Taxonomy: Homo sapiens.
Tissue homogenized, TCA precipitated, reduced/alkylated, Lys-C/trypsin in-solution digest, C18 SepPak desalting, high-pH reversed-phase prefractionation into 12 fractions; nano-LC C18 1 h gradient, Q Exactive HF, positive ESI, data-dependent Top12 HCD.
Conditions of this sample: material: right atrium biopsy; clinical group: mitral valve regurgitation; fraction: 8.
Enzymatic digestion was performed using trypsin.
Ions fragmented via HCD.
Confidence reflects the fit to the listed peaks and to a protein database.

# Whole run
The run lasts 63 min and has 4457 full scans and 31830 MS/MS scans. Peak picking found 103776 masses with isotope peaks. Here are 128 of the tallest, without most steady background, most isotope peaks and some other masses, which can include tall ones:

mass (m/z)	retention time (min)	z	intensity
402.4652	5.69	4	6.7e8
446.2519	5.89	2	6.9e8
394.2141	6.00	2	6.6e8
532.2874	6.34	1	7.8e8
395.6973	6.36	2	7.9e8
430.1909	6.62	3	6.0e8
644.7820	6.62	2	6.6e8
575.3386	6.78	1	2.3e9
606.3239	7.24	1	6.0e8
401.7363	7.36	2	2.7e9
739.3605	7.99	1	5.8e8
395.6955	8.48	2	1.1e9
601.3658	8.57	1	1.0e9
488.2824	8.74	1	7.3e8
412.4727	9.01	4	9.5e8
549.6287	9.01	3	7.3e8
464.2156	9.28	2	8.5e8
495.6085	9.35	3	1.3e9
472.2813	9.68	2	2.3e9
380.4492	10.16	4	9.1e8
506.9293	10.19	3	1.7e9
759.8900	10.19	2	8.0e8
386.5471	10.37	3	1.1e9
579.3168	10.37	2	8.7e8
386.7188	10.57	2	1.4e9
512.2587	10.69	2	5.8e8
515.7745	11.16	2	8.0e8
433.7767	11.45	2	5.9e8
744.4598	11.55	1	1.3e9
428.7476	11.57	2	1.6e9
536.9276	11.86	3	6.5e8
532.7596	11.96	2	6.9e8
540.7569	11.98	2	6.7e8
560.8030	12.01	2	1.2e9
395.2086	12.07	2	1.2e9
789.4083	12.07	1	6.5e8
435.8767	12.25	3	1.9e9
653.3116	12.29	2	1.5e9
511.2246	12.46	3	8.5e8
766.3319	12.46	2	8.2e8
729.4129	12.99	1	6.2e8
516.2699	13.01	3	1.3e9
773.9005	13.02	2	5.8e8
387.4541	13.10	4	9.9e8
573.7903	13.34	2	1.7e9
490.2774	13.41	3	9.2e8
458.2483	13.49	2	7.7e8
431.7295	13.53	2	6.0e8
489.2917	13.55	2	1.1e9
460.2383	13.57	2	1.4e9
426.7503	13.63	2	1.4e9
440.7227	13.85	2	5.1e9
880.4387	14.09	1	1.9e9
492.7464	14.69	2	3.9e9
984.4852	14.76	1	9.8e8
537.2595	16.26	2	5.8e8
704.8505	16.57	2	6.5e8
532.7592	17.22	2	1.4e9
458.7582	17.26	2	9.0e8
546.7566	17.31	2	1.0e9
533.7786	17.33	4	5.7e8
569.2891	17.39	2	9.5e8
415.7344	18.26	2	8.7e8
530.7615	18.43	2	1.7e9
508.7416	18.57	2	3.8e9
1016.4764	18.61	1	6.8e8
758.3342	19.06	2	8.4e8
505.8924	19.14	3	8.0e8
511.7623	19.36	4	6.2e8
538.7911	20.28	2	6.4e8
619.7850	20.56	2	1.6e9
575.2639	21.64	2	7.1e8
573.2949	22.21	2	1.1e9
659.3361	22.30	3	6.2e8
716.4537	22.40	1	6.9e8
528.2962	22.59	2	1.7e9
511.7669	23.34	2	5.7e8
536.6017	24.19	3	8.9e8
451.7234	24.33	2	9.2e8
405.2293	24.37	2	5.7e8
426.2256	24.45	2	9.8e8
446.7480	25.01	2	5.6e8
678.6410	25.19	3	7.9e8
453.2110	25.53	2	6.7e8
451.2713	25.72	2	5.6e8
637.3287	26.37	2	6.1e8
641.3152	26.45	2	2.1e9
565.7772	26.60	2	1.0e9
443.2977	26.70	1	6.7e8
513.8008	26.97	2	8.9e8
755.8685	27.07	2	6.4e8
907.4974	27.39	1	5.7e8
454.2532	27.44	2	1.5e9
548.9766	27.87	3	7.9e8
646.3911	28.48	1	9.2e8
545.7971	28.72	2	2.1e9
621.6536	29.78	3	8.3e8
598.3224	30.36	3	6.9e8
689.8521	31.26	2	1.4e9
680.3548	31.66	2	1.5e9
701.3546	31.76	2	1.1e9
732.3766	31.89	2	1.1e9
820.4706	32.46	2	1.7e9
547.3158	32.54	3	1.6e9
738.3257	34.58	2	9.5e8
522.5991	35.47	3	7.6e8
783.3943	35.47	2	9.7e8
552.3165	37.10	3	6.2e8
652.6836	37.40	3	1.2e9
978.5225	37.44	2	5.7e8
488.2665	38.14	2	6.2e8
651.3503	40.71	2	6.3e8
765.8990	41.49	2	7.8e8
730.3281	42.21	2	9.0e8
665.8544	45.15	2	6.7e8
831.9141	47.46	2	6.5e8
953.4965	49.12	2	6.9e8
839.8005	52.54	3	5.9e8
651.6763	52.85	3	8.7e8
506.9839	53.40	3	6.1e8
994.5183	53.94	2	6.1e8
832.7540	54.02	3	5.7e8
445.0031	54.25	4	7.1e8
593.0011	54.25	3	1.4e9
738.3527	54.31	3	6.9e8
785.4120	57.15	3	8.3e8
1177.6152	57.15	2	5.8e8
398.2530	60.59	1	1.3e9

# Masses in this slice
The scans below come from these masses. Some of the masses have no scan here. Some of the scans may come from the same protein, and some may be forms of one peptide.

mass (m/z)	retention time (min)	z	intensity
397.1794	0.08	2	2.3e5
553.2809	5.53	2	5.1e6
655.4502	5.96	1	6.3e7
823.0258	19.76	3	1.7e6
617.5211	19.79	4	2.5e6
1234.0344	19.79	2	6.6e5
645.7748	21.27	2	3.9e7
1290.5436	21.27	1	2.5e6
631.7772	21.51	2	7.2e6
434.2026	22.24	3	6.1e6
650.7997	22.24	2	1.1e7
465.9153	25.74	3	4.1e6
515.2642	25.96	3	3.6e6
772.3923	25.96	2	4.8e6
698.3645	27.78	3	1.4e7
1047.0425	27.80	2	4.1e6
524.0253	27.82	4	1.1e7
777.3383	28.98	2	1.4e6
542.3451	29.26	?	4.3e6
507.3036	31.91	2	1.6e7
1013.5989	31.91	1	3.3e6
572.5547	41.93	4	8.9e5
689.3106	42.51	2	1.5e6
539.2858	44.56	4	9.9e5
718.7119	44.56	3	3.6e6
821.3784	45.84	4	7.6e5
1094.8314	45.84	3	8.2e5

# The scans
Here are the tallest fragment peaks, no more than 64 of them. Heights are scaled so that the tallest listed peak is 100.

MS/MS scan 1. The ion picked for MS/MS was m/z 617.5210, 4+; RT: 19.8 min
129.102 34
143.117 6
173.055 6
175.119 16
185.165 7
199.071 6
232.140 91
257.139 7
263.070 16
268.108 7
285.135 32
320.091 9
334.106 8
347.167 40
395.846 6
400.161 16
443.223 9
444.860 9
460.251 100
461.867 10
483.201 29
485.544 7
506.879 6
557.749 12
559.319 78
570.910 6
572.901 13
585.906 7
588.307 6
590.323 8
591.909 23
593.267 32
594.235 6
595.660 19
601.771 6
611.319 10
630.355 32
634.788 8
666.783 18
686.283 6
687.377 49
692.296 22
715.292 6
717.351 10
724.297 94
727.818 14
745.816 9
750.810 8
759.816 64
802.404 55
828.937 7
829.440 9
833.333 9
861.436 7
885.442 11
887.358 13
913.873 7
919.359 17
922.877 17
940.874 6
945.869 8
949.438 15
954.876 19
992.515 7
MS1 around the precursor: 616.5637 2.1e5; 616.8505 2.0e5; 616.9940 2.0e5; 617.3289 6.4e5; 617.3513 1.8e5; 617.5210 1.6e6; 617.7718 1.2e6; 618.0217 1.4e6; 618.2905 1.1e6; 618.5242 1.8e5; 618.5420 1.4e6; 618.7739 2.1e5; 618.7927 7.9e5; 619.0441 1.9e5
Sequence: FHDKRDAEDAM[Oxidation]DAM[Oxidation]DGAVLDGR
Probability correct: 0.99
From: Serine/arginine-rich splicing factor 2 (SRSF2, Q01130)
Fragment matches: 173.055 DG internal, 175.119 y1+, 232.140 y2+, 257.139 a2+, 263.070 M[Oxidation]D internal, 285.135 b2+, 320.091 M[Oxidation]DG internal, 334.106 DAM[Oxidation] internal, 347.167 y3+, 395.846 b10+++, 400.161 b3+, 443.223 y4-NH3+, 444.860 b11+++, 460.251 y4+, 483.201 b12+++, 506.879 b13+++, 557.749 b9++, 559.319 y5+, 593.267 b10++, 594.235 b15+++, 630.355 y6+, 666.783 b11++, 687.377 y7+, 715.292 b12-H2O++, 724.297 b12++, 750.810 b13-H2O++, 759.816 b13++, 802.404 y8+, 833.333 b14++, 885.442 y9-CH4SO+, 919.359 b16++, 945.869 b17-H2O++, 949.438 y9+, 954.876 b17++

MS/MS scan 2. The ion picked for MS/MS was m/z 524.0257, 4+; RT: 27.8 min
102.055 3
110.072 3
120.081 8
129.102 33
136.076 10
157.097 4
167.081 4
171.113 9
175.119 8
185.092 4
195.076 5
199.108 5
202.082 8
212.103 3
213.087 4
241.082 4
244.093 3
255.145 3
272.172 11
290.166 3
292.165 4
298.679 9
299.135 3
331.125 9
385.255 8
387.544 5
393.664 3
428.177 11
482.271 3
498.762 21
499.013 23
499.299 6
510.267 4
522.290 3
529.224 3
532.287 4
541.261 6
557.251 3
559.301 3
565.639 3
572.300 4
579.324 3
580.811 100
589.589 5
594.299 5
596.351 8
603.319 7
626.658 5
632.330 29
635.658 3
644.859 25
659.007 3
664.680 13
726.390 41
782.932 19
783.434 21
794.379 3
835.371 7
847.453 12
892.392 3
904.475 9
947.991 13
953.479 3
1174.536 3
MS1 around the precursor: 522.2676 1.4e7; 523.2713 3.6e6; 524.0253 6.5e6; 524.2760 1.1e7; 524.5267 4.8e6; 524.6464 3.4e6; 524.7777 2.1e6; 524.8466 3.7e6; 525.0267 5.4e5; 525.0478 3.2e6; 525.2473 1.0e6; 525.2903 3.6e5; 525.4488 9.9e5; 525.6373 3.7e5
Sequence: TPSNELYKPLRAEGTNFR
Probability correct: 0.99
From: Programmed cell death 6-interacting protein (PDCD6IP, Q8WUM4)
Fragment matches: 102.055 imm(E), 120.081 imm(F), 136.076 imm(Y), 157.097 PS-CO internal, 167.081 PS-H2O internal, 171.113 a2+, 175.119 y1+, 185.092 PS internal, 199.108 b2+, 202.082 SN internal, 244.093 NE internal, 292.165 YK internal, 299.135 PSN internal, 331.125 SNE internal, 387.544 y10+++, 428.177 PSNE internal, 498.762 y17++++, 499.013 y17++++ isotope, 522.290 y13+++, 529.224 b5+, 532.287 y9++, 541.261 PSNEL internal, 572.300 b10++, 580.811 y10++, 594.299 y5+, 603.319 y15+++, 632.330 y16+++, 644.859 y11++, 664.680 y17+++, 726.390 y12++, 782.932 y13++, 783.434 y13++ isotope, 794.379 y7+, 847.453 y14++, 904.475 y15++, 947.991 y16++

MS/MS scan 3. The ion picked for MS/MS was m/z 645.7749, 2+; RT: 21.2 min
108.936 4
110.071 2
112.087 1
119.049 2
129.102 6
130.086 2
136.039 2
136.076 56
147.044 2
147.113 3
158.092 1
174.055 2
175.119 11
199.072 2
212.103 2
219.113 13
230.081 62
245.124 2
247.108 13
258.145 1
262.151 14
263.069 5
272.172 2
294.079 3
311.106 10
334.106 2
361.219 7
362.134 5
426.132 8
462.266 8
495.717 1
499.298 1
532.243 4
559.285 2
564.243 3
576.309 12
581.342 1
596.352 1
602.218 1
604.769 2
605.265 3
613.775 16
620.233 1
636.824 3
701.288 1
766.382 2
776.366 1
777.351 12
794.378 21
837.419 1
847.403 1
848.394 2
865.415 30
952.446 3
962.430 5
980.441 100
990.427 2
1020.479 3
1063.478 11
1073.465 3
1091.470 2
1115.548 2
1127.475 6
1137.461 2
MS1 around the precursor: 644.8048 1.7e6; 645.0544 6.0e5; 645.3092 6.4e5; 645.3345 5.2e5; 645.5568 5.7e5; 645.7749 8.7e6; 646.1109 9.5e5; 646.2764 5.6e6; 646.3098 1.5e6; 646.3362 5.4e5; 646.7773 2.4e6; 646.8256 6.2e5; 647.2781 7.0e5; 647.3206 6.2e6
Sequence: YM[Oxidation]DAW[Dioxidation]NTVSR
Probability correct: 0.90
From: Mitochondrial import inner membrane translocase subunit Tim13 (TIMM13, Q9Y5L4)
Fragment matches: 112.087 imm(R-NH3), 136.076 imm(Y), 158.092 y1-NH3+, 175.119 y1+, 245.124 y2-NH3+, 247.108 b2-CH4SO+, 262.151 y2+, 263.069 M[Oxidation]D internal, 311.106 b2+, 334.106 M[Oxidation]DA internal, 361.219 y3+, 362.134 b3-CH4SO+, 426.132 b3+, 462.266 y4+, 532.243 y9-CH4SO++, 559.285 y5-NH3+, 564.243 y9++, 576.309 y5+, 613.775 prec-CH4SO++, 776.366 y6-H2O+, 777.351 y6-NH3+, 794.378 y6+, 847.403 y7-H2O+, 848.394 y7-NH3+, 865.415 y7+, 962.430 y8-H2O+, 980.441 y8+, 1063.478 y9-CH4SO+, 1127.475 y9+

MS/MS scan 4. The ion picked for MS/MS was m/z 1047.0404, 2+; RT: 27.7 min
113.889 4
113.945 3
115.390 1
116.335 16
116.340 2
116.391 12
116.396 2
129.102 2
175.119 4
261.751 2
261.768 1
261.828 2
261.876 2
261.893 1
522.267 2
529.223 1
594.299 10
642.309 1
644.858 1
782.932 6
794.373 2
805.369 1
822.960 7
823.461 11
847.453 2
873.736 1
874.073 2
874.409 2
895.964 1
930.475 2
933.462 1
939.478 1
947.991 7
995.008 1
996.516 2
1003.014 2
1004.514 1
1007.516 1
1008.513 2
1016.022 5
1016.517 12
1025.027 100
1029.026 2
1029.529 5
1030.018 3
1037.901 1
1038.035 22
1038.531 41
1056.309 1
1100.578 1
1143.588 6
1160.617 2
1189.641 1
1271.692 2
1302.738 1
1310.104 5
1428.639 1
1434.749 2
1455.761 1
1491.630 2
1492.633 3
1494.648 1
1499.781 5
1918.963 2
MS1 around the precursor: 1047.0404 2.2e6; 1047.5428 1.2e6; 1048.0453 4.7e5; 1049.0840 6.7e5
Same neutral mass as scan 2, at another charge and at about the same time. Shared peaks include that scan's b5+, y1+, y5+, y7+, y11++, y13++, y14++ and y16++.
Sequence: TPSNELYKPLRAEGTNFR
Probability correct: 0.99
From: Programmed cell death 6-interacting protein (PDCD6IP, Q8WUM4)
Fragment matches: 175.119 y1+, 529.223 b5+, 594.299 y5+, 642.309 b6+, 644.858 y11++, 782.932 y13++, 794.373 y7+, 805.369 b7+, 847.453 y14++, 895.964 y15-NH3++, 933.462 b8+, 939.478 y16-NH3++, 947.991 y16++, 996.516 y17++, 1038.035 prec-H2O++, 1038.531 prec-NH3++, 1160.617 y10+, 1271.692 y11-NH3+, 1434.749 y12-NH3+, 1499.781 b13+, 1918.963 b17+

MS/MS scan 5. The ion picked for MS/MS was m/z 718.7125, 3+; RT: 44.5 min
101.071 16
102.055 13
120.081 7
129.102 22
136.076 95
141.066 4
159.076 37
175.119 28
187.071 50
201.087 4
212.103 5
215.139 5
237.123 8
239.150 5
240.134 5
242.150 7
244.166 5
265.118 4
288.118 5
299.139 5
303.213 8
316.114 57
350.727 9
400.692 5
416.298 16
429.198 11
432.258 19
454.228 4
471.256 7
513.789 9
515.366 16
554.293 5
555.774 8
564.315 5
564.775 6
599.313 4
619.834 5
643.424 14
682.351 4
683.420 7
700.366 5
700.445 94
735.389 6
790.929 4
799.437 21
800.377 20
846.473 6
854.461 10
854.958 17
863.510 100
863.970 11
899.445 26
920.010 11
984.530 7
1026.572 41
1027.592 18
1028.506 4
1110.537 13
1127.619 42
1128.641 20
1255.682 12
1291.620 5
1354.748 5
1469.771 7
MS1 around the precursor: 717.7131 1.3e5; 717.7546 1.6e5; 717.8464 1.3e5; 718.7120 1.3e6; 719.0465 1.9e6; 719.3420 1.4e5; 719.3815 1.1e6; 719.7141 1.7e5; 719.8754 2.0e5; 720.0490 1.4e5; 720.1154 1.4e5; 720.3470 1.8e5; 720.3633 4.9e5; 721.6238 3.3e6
Sequence: DAEIQKDVQTYYGQVLKR
Probability correct: 0.99
From: Arsenite methyltransferase (AS3MT, Q9HBK9)
Fragment matches: 101.071 imm(Q), 102.055 imm(E), 136.076 imm(Y), 159.076 a2+, 175.119 y1+, 187.071 b2+, 201.087 AE internal, 237.123 TY-CO internal, 242.150 IQ internal, 265.118 TY internal, 288.118 a3+, 303.213 y2+, 316.114 b3+, 350.727 y6++, 400.692 b7++, 416.298 y3+, 429.198 b4+, 432.258 y7++, 471.256 QKDV internal, 513.789 y8++, 515.366 y4+, 555.774 b10-H2O++, 564.315 y9++, 564.775 b10++, 619.834 y10-NH3++, 643.424 y5+, 683.420 y6-NH3+, 700.445 y6+, 735.389 y12++, 790.929 y13-NH3++, 799.437 y13++, 800.377 b7+, 854.461 y14-H2O++, 854.958 y14-NH3++, 863.510 y7+, 899.445 b8+, 920.010 y15++, 984.530 y16++, 1026.572 y8+, 1110.537 b10-H2O+, 1127.619 y9+, 1255.682 y10+, 1291.620 b11+, 1354.748 y11+, 1469.771 y12+

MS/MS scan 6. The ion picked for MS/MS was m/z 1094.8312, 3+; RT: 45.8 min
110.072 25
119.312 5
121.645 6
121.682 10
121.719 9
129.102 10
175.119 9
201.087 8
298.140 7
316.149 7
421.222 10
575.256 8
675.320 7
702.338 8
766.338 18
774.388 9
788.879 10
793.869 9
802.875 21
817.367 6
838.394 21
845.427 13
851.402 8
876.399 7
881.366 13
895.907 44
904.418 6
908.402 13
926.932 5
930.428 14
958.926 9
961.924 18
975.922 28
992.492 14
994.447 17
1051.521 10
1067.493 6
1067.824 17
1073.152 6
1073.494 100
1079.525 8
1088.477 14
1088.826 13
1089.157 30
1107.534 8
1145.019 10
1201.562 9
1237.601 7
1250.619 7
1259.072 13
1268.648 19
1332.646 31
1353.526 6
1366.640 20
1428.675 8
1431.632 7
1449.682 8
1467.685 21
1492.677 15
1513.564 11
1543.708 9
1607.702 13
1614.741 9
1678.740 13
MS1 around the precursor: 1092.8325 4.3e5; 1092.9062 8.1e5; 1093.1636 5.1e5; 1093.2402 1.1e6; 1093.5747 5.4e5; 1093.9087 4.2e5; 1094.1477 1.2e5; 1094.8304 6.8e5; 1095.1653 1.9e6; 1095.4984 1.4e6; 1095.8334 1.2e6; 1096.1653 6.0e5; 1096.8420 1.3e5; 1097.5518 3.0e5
Sequence: RQNFEVAFSSAETHADC[Carbamidomethyl]PQLLDTEDM[Oxidation]VR
Probability correct: 0.99
From: a variant or close relative of Smoothelin (SMTN, P53814)
Fragment matches: 110.072 imm(H), 175.119 y1+, 201.087 AE internal, 421.222 y3+, 675.320 b5+, 702.338 y6-CH4SO+, 766.338 y6+, 774.388 b6+, 793.869 b14-H2O++, 802.875 b14++, 817.367 y7-CH4SO+, 838.394 b15++, 845.427 b7+, 876.399 y15-CH4SO++, 881.366 y7+, 895.907 b16++, 908.402 y15++, 926.932 y16-CH4SO++, 958.926 y16++, 975.922 b17++, 992.492 b8+, 994.447 y8+, 1073.494 prec-CH4SO+++, 1079.525 b9+, 1088.477 b19++, 1088.826 prec-H2O+++, 1089.157 prec-NH3+++, 1107.534 y9+, 1145.019 b20++, 1201.562 b21++, 1237.601 b11+, 1259.072 b22++, 1268.648 y11-CH4SO+, 1332.646 y11+, 1366.640 b12+, 1428.675 y12-CH4SO+, 1431.632 b25++, 1449.682 b13-H2O+, 1467.685 b13+, 1492.677 y12+, 1543.708 y13-CH4SO+, 1607.702 y13+, 1614.741 y14-CH4SO+, 1678.740 y14+

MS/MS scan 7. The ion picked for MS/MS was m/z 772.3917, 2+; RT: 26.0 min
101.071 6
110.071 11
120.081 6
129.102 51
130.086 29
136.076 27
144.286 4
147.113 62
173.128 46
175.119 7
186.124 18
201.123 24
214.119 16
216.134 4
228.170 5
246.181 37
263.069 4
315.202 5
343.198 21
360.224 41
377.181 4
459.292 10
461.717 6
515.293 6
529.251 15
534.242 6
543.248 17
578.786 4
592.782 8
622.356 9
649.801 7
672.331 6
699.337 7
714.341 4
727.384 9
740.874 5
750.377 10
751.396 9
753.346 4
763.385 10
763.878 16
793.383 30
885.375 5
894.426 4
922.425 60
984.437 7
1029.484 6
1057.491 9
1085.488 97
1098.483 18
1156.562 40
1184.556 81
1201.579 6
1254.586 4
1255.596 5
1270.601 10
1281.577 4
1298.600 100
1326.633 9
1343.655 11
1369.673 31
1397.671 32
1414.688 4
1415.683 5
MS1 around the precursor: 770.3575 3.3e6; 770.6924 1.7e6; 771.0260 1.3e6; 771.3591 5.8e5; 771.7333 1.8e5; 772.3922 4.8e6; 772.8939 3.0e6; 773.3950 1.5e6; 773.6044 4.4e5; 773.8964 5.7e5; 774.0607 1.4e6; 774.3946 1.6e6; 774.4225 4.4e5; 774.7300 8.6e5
Sequence: TVASRYDEYVNVK
Probability correct: 0.99
From: Programmed cell death 6-interacting protein (PDCD6IP, Q8WUM4)
Fragment matches: 129.102 y1-H2O+, 130.086 y1-NH3+, 136.076 imm(Y), 147.113 y1+, 173.128 a2+, 186.124 VN-CO internal, 201.123 b2+, 214.119 VN internal, 228.170 y2-H2O+, 246.181 y2+, 343.198 y3-NH3+, 360.224 y3+, 377.181 YVN internal, 459.292 y4+, 461.717 b8++, 515.293 b5+, 534.242 b9-H2O++, 543.248 b9++, 592.782 b10++, 622.356 y5+, 649.801 b11++, 672.331 y11++, 699.337 b12++, 751.396 y6+, 763.385 prec-H2O++, 763.878 prec-NH3++, 793.383 b7+, 894.426 a8+, 922.425 b8+, 1029.484 y8+, 1057.491 a9+, 1085.488 b9+, 1156.562 a10+, 1184.556 b10+, 1255.596 y10-NH3+, 1270.601 a11+, 1281.577 b11-NH3+, 1298.600 b11+, 1326.633 y11-NH3+, 1343.655 y11+, 1369.673 a12+, 1397.671 b12+

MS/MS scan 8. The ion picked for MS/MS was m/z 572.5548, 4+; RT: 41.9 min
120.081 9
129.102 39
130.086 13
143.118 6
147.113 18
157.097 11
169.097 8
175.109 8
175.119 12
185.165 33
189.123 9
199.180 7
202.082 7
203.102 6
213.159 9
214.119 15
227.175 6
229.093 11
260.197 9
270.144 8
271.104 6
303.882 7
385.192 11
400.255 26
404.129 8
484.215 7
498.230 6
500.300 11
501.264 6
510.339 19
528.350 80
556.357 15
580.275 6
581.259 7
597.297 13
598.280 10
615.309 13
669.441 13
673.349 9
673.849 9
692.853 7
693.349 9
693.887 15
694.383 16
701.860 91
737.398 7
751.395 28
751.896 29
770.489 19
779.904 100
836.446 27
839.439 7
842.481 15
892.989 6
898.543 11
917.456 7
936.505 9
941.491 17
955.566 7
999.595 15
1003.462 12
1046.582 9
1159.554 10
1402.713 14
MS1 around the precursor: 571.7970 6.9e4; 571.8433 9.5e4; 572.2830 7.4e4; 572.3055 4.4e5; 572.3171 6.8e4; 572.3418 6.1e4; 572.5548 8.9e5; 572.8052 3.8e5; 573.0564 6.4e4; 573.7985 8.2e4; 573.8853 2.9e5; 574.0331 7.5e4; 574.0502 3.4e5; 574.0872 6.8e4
Sequence: MVRWFHRDLSGLDAETLLK
Probability correct: 0.25
Competing matches: LTESLAM[Oxidation]APASAVSGLYFSNLK selected as M+1 (prob. 0.25); something unlisted (prob. 0.50)
Fragment matches, taking the likeliest candidate: 120.081 imm(F), 129.102 y1-H2O+, 130.086 y1-NH3+, 147.113 y1+, 260.197 y2+, 693.349 b11++, 1046.582 y10+

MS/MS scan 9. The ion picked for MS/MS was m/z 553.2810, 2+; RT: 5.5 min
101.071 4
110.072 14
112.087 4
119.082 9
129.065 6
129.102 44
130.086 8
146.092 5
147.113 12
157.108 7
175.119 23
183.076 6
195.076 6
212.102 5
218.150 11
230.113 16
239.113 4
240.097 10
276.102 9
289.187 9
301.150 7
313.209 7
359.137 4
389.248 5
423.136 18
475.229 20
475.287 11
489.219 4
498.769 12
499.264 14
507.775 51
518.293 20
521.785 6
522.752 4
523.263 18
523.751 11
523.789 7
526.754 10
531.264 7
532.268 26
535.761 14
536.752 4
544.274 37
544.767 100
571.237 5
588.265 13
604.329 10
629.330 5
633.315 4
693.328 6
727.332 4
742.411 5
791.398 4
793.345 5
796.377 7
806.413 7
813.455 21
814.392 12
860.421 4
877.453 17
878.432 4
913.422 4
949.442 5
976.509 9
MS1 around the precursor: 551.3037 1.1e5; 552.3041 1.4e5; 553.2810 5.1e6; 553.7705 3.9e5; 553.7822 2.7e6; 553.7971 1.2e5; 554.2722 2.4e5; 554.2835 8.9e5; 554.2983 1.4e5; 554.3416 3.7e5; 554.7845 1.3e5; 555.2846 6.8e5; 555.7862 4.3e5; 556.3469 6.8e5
Sequence: RRC[Carbamidomethyl]DELTR
Probability correct: 0.99
From: Probable ATP-dependent RNA helicase DDX5 (DDX5, P17844)
Fragment matches: 112.087 imm(R-NH3), 157.108 y1-H2O+, 175.119 y1+, 313.209 b2+, 389.248 y3+, 475.229 y7++, 518.293 y4+, 544.274 prec-H2O++, 544.767 prec-NH3++, 571.237 b4-NH3+, 588.265 b4+, 633.315 y5+, 793.345 y6+, 913.422 b7-H2O+, 949.442 y7+

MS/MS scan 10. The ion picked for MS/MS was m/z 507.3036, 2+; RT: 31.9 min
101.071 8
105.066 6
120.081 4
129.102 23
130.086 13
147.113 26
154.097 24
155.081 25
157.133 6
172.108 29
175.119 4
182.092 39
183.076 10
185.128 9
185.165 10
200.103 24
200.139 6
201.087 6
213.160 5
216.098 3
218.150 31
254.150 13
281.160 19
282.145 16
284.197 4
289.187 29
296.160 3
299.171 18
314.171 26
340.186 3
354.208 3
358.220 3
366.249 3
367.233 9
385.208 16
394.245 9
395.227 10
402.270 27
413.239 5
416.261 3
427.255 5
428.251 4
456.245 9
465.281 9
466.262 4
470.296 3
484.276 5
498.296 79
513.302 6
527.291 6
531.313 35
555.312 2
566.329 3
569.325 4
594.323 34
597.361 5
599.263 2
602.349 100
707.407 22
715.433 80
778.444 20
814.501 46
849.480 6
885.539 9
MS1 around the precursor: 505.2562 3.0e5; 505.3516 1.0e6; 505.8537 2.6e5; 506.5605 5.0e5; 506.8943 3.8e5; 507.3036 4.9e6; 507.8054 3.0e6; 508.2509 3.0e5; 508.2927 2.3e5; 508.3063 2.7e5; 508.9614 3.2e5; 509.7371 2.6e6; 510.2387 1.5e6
Sequence: QAVLAELAAK
Probability correct: 0.99
From: Alanine aminotransferase 1 (GPT, P24298)
Fragment matches: 101.071 a1+, 129.102 y1-H2O+, 130.086 y1-NH3+, 147.113 y1+, 157.133 LA-CO internal, 172.108 a2+, 182.092 b2-H2O+, 183.076 b2-NH3+, 185.128 LA internal, 185.165 VL-CO internal, 200.103 b2+, 200.139 y2-H2O+, 201.087 AE internal, 213.160 VL internal, 218.150 y2+, 281.160 b3-H2O+, 282.145 b3-NH3+, 284.197 AVL internal, 289.187 y3+, 296.160 LAE-H2O internal, 299.171 b3+, 314.171 LAE internal, 358.220 y7++, 385.208 AELA internal, 394.245 b4-H2O+, 395.227 b4-NH3+, 402.270 y4+, 413.239 VLAE internal, 427.255 LAEL internal, 465.281 b5-H2O+, 466.262 b5-NH3+, 498.296 prec-H2O++, 513.302 y5-H2O+, 531.313 y5+, 594.323 b6-H2O+, 602.349 y6+, 707.407 b7-H2O+, 715.433 y7+, 778.444 b8-H2O+, 814.501 y8+, 849.480 b9-H2O+, 885.539 y9+

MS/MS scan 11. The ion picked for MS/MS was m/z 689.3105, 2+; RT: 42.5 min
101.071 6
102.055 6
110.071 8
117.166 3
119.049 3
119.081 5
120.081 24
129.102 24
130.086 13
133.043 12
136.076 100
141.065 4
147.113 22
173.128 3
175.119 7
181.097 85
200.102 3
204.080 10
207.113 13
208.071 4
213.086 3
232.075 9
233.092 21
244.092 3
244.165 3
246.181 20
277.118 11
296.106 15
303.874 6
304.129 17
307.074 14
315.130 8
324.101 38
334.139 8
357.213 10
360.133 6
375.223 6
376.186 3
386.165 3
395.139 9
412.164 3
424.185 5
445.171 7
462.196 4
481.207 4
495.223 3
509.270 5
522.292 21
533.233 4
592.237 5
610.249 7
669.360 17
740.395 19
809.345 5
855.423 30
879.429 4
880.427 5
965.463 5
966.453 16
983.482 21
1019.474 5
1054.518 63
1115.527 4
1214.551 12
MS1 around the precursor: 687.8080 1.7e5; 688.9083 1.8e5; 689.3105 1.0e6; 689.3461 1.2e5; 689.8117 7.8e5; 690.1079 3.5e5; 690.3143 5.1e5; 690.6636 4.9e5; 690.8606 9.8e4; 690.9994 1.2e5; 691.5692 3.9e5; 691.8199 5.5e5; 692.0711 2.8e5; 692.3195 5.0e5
Sequence: YC[Carbamidomethyl]AQDAFFQ[Deamidated]VK
Probability correct: 0.99
From: Delta(3,5)-Delta(2,4)-dienoyl-CoA isomerase, mitochondrial (ECH1, Q13011)
Fragment matches: 101.071 imm(Q), 120.081 imm(F), 129.102 y1-H2O+, 130.086 y1-NH3+, 133.043 imm(C(cam)), 136.076 imm(Y), 147.113 y1+, 200.102 AQ internal, 204.080 C[Carbamidomethyl]A-CO internal, 232.075 C[Carbamidomethyl]A internal, 244.092 QD internal, 246.181 y2+, 277.118 FQ[Deamidated] internal, 296.106 a2+, 315.130 AQD internal, 324.101 b2+, 334.139 DAF internal, 357.213 y3-H2O+, 360.133 C[Carbamidomethyl]AQ internal, 375.223 y3+, 376.186 FQ[Deamidated]V internal, 386.165 AQDA internal, 395.139 b3+, 424.185 FFQ[Deamidated] internal, 462.196 QDAF internal, 481.207 DAFF internal, 495.223 AFFQ[Deamidated] internal, 522.292 y4+, 669.360 y5+, 740.395 y6+, 855.423 y7+, 965.463 y8-H2O+, 966.453 y8-NH3+, 983.482 y8+, 1054.518 y9+, 1214.551 y10+

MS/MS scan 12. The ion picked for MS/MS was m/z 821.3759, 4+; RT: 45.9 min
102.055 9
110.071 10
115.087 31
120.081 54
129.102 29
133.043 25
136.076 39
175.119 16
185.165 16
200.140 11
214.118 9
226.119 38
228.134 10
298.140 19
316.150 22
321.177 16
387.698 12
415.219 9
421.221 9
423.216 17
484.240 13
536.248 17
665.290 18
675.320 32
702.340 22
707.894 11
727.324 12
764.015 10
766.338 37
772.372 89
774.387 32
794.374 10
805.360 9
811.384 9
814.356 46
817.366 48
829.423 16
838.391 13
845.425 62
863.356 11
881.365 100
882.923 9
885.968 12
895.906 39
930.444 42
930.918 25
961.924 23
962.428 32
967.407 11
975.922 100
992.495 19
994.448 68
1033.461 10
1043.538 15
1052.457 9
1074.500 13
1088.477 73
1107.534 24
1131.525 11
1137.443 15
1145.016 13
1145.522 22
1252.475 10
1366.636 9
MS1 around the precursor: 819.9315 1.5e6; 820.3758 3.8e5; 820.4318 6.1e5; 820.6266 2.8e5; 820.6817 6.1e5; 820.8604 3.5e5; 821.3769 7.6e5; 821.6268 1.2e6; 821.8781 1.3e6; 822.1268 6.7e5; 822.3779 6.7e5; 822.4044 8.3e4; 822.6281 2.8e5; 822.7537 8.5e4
Same neutral mass as scan 6, at another charge and at about the same time. Shared peaks include scan 6's b19++, b20++, y1+, y3+, y6+, y7+, y8+ and y9+.
Sequence: RQNFEVAFSSAETHADC[Carbamidomethyl]PQLLDTEDM[Oxidation]VR
Probability correct: 0.99
From: a variant or close relative of Smoothelin (SMTN, P53814)
Fragment matches: 102.055 imm(E), 110.071 imm(H), 120.081 imm(F), 133.043 imm(C(cam)), 175.119 y1+, 226.119 PQ internal, 387.698 b6++, 421.221 y3+, 423.216 b7++, 536.248 y4+, 665.290 y5+, 675.320 b5+, 702.340 y6-CH4SO+, 766.338 y6+, 774.387 b6+, 817.366 y7-CH4SO+, 838.391 b15++, 845.425 b7+, 863.356 y7-H2O+, 881.365 y7+, 895.906 b16++, 930.444 y8-CH4SO+, 967.407 b17-NH3++, 975.922 b17++, 992.495 b8+, 994.448 y8+, 1043.538 y9-CH4SO+, 1088.477 b19++, 1107.534 y9+, 1145.016 b20++, 1145.522 b20++ isotope, 1366.636 b12+

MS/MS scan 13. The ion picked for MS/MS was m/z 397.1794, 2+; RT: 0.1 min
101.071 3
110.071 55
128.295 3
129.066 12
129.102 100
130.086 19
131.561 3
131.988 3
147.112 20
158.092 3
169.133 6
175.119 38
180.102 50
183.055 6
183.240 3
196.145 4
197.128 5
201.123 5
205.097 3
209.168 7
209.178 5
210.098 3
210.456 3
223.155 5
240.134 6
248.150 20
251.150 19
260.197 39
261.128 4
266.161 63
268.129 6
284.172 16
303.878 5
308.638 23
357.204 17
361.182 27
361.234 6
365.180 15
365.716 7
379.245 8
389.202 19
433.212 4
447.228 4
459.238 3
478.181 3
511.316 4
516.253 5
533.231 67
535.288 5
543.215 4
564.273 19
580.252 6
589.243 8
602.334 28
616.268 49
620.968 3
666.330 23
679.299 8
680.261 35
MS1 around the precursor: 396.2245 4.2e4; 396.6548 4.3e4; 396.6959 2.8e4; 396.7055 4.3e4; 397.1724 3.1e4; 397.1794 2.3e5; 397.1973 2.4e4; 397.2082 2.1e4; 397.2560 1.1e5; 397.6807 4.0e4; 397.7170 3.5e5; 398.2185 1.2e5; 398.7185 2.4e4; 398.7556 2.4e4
Sequence: IM[Oxidation]GDADR
Probability correct: 0.90
From: Nuclease EXOG, mitochondrial (EXOG, Q9Y2C4)
Fragment matches: 158.092 y1-NH3+, 175.119 y1+, 197.128 b2-CH4SO+, 261.128 b2+, 361.182 y3+, 365.180 prec-CH4SO++, 533.231 y5+, 616.268 y6-CH4SO+, 680.261 y6+

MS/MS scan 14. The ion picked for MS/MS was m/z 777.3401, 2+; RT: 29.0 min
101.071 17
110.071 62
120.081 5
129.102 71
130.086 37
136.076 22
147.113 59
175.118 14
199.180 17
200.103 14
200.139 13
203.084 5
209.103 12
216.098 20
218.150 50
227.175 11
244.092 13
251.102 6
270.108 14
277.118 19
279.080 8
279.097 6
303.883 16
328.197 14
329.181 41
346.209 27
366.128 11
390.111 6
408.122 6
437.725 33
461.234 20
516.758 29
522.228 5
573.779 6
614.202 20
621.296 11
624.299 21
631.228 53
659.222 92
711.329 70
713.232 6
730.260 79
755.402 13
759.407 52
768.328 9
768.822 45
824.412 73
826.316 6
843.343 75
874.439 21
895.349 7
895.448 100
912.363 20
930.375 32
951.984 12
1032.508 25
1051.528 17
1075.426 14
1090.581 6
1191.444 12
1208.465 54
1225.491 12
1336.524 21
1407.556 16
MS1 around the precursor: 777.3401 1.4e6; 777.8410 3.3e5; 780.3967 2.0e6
Sequence: C[Pyro-carbamidomethyl]YTNHALSYDQAK
Probability correct: 0.70
Competing matches: something unlisted (prob. 0.30)
From: Nuclease EXOG, mitochondrial (EXOG, Q9Y2C4), if the peptide is right
Fragment matches: 101.071 imm(Q), 110.071 imm(H), 129.102 y1-H2O+, 130.086 y1-NH3+, 136.076 imm(Y), 147.113 y1+, 200.103 QA internal, 200.139 y2-H2O+, 209.103 HA internal, 216.098 TN internal, 218.150 y2+, 244.092 DQ internal, 251.102 SY internal, 279.080 a2+, 279.097 YD internal, 328.197 y3-H2O+, 329.181 y3-NH3+, 346.209 y3+, 366.128 SYD internal, 390.111 b3-H2O+, 408.122 b3+, 461.234 y4+, 516.758 y9++, 573.779 y10++, 624.299 y5+, 631.228 a5+, 659.222 b5+, 711.329 y6+, 713.232 b6-NH3+, 730.260 b6+, 768.328 prec-H2O++, 768.822 prec-NH3++, 824.412 y7+, 826.316 b7-NH3+, 843.343 b7+, 895.448 y8+, 912.363 b8-H2O+, 930.375 b8+, 1032.508 y9+, 1075.426 b9-H2O+, 1191.444 b10-NH3+, 1208.465 b10+, 1336.524 b11+, 1407.556 b12+

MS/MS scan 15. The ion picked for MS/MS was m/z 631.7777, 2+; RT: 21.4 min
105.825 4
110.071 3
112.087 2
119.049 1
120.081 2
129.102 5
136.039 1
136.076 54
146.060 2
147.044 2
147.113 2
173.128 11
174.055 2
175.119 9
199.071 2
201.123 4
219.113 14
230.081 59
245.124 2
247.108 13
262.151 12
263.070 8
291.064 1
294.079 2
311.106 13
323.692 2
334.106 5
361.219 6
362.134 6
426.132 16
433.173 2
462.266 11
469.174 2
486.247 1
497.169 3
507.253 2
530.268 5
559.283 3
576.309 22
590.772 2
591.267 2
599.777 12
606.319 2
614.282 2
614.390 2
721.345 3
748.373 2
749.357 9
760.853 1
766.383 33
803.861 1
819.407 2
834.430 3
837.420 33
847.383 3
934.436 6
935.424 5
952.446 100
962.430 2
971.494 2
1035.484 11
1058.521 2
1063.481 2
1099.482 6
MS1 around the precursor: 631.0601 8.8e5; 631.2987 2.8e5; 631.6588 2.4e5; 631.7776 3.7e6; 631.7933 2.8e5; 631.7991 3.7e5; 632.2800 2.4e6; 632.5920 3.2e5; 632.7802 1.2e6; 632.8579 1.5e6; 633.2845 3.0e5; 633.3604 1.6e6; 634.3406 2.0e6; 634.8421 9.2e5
Against scan 3, the neutral mass is about 27.99 Da lighter. Recurring here: scan 3's b2+, b3+, y1+, y2+, y3+, y4+ and y5+. Shifted by that mass: that scan's y6+ to 766.383, y7+ to 837.420, y8+ to 952.446, y9+ to 1099.482.
Sequence: YM[Oxidation]DAW[Trp->Kynurenin]NTVSR
Probability correct: 0.90
From: Mitochondrial import inner membrane translocase subunit Tim13 (TIMM13, Q9Y5L4)
Fragment matches: 112.087 imm(R-NH3), 136.076 imm(Y), 173.128 TV-CO internal, 175.119 y1+, 201.123 TV internal, 245.124 y2-NH3+, 247.108 b2-CH4SO+, 262.151 y2+, 263.070 M[Oxidation]D internal, 311.106 b2+, 334.106 M[Oxidation]DA internal, 361.219 y3+, 362.134 b3-CH4SO+, 426.132 b3+, 433.173 b4-CH4SO+, 462.266 y4+, 469.174 a4+, 497.169 b4+, 559.283 y5-NH3+, 576.309 y5+, 599.777 prec-CH4SO++, 748.373 y6-H2O+, 749.357 y6-NH3+, 766.383 y6+, 819.407 y7-H2O+, 837.420 y7+, 934.436 y8-H2O+, 935.424 y8-NH3+, 952.446 y8+, 1035.484 y9-CH4SO+, 1099.482 y9+

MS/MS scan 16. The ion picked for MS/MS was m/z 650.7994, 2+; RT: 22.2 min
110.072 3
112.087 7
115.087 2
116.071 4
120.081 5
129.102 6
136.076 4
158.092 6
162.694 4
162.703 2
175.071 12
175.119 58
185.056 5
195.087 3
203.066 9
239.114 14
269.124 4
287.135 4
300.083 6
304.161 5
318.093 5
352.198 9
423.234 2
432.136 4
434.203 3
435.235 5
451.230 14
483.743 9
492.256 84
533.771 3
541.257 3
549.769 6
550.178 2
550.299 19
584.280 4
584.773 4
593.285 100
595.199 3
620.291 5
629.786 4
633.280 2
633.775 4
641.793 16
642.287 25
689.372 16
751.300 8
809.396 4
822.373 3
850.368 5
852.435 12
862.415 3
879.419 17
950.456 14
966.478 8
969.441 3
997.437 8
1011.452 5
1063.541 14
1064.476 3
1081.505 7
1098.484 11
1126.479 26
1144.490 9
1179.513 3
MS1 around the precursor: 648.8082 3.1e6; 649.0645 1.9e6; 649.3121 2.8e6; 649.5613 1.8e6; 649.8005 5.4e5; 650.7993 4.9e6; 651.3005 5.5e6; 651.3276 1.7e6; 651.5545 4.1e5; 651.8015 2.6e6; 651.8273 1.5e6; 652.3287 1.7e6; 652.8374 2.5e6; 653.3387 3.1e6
Sequence: DSDNYRVFER
Probability correct: 0.99
From: Endoplasmic reticulum resident protein 44 (ERP44, Q9BS26)
Fragment matches: 112.087 imm(R-NH3), 120.081 imm(F), 136.076 imm(Y), 158.092 y1-NH3+, 175.071 a2+, 175.119 y1+, 185.056 b2-H2O+, 203.066 b2+, 287.135 y2-NH3+, 300.083 b3-H2O+, 304.161 y2+, 318.093 b3+, 432.136 b4+, 434.203 y3-NH3+, 435.235 y6++, 451.230 y3+, 483.743 y7-NH3++, 492.256 y7++, 541.257 y8-NH3++, 549.769 y8++, 550.299 y4+, 584.280 y9-H2O++, 584.773 y9-NH3++, 593.285 y9++, 595.199 b5+, 641.793 prec-H2O++, 642.287 prec-NH3++, 689.372 y5-NH3+, 751.300 b6+, 822.373 a7+, 850.368 b7+, 852.435 y6-NH3+, 966.478 y7-NH3+, 969.441 a8+, 997.437 b8+, 1081.505 y8-NH3+, 1098.484 a9+, 1126.479 b9+

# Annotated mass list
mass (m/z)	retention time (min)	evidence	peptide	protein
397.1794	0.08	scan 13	IM[Oxidation]GDADR	EXOG
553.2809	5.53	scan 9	RRC[Carbamidomethyl]DELTR	DDX5
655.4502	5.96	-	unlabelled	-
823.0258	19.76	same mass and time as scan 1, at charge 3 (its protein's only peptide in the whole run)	FHDKRDAEDAM[Oxidation]DAM[Oxidation]DGAVLDGR	SRSF2 (rests on one peptide)
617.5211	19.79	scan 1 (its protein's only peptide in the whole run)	FHDKRDAEDAM[Oxidation]DAM[Oxidation]DGAVLDGR	SRSF2 (rests on one peptide)
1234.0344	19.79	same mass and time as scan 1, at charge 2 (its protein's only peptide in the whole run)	FHDKRDAEDAM[Oxidation]DAM[Oxidation]DGAVLDGR	SRSF2 (rests on one peptide)
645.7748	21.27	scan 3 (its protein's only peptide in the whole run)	YM[Oxidation]DAW[Dioxidation]NTVSR	TIMM13 (rests on one peptide)
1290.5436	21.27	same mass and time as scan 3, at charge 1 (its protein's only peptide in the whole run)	YM[Oxidation]DAW[Dioxidation]NTVSR	TIMM13 (rests on one peptide)
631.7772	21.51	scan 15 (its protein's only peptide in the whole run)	YM[Oxidation]DAW[Trp->Kynurenin]NTVSR	TIMM13 (rests on one peptide)
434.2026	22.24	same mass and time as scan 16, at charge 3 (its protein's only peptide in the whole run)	DSDNYRVFER	ERP44 (rests on one peptide)
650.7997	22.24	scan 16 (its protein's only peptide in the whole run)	DSDNYRVFER	ERP44 (rests on one peptide)
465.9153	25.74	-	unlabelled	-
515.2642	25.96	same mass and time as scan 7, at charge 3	TVASRYDEYVNVK	PDCD6IP
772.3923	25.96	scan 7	TVASRYDEYVNVK	PDCD6IP
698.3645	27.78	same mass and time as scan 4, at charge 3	TPSNELYKPLRAEGTNFR	PDCD6IP
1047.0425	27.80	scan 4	TPSNELYKPLRAEGTNFR	PDCD6IP
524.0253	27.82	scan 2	TPSNELYKPLRAEGTNFR	PDCD6IP
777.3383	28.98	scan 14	C[Pyro-carbamidomethyl]YTNHALSYDQAK (uncertain)	EXOG, if the peptide is right
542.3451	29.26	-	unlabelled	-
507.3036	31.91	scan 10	QAVLAELAAK	GPT
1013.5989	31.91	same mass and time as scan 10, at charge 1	QAVLAELAAK	GPT
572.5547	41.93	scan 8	MVRWFHRDLSGLDAETLLK (only a guess)	-
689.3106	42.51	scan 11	YC[Carbamidomethyl]AQDAFFQ[Deamidated]VK	ECH1
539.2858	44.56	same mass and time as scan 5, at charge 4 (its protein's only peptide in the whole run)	DAEIQKDVQTYYGQVLKR	AS3MT (rests on one peptide)
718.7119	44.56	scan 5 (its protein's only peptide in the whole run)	DAEIQKDVQTYYGQVLKR	AS3MT (rests on one peptide)
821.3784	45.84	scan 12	RQNFEVAFSSAETHADC[Carbamidomethyl]PQLLDTEDM[Oxidation]VR	a variant or close relative of SMTN
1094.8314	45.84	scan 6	RQNFEVAFSSAETHADC[Carbamidomethyl]PQLLDTEDM[Oxidation]VR	a variant or close relative of SMTN

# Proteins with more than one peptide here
- Scans 2, 4 and 7: 2 peptides of Programmed cell death 6-interacting protein (PDCD6IP, Q8WUM4). These scans cover residues 286-298 and 479-496 of its 868 residues.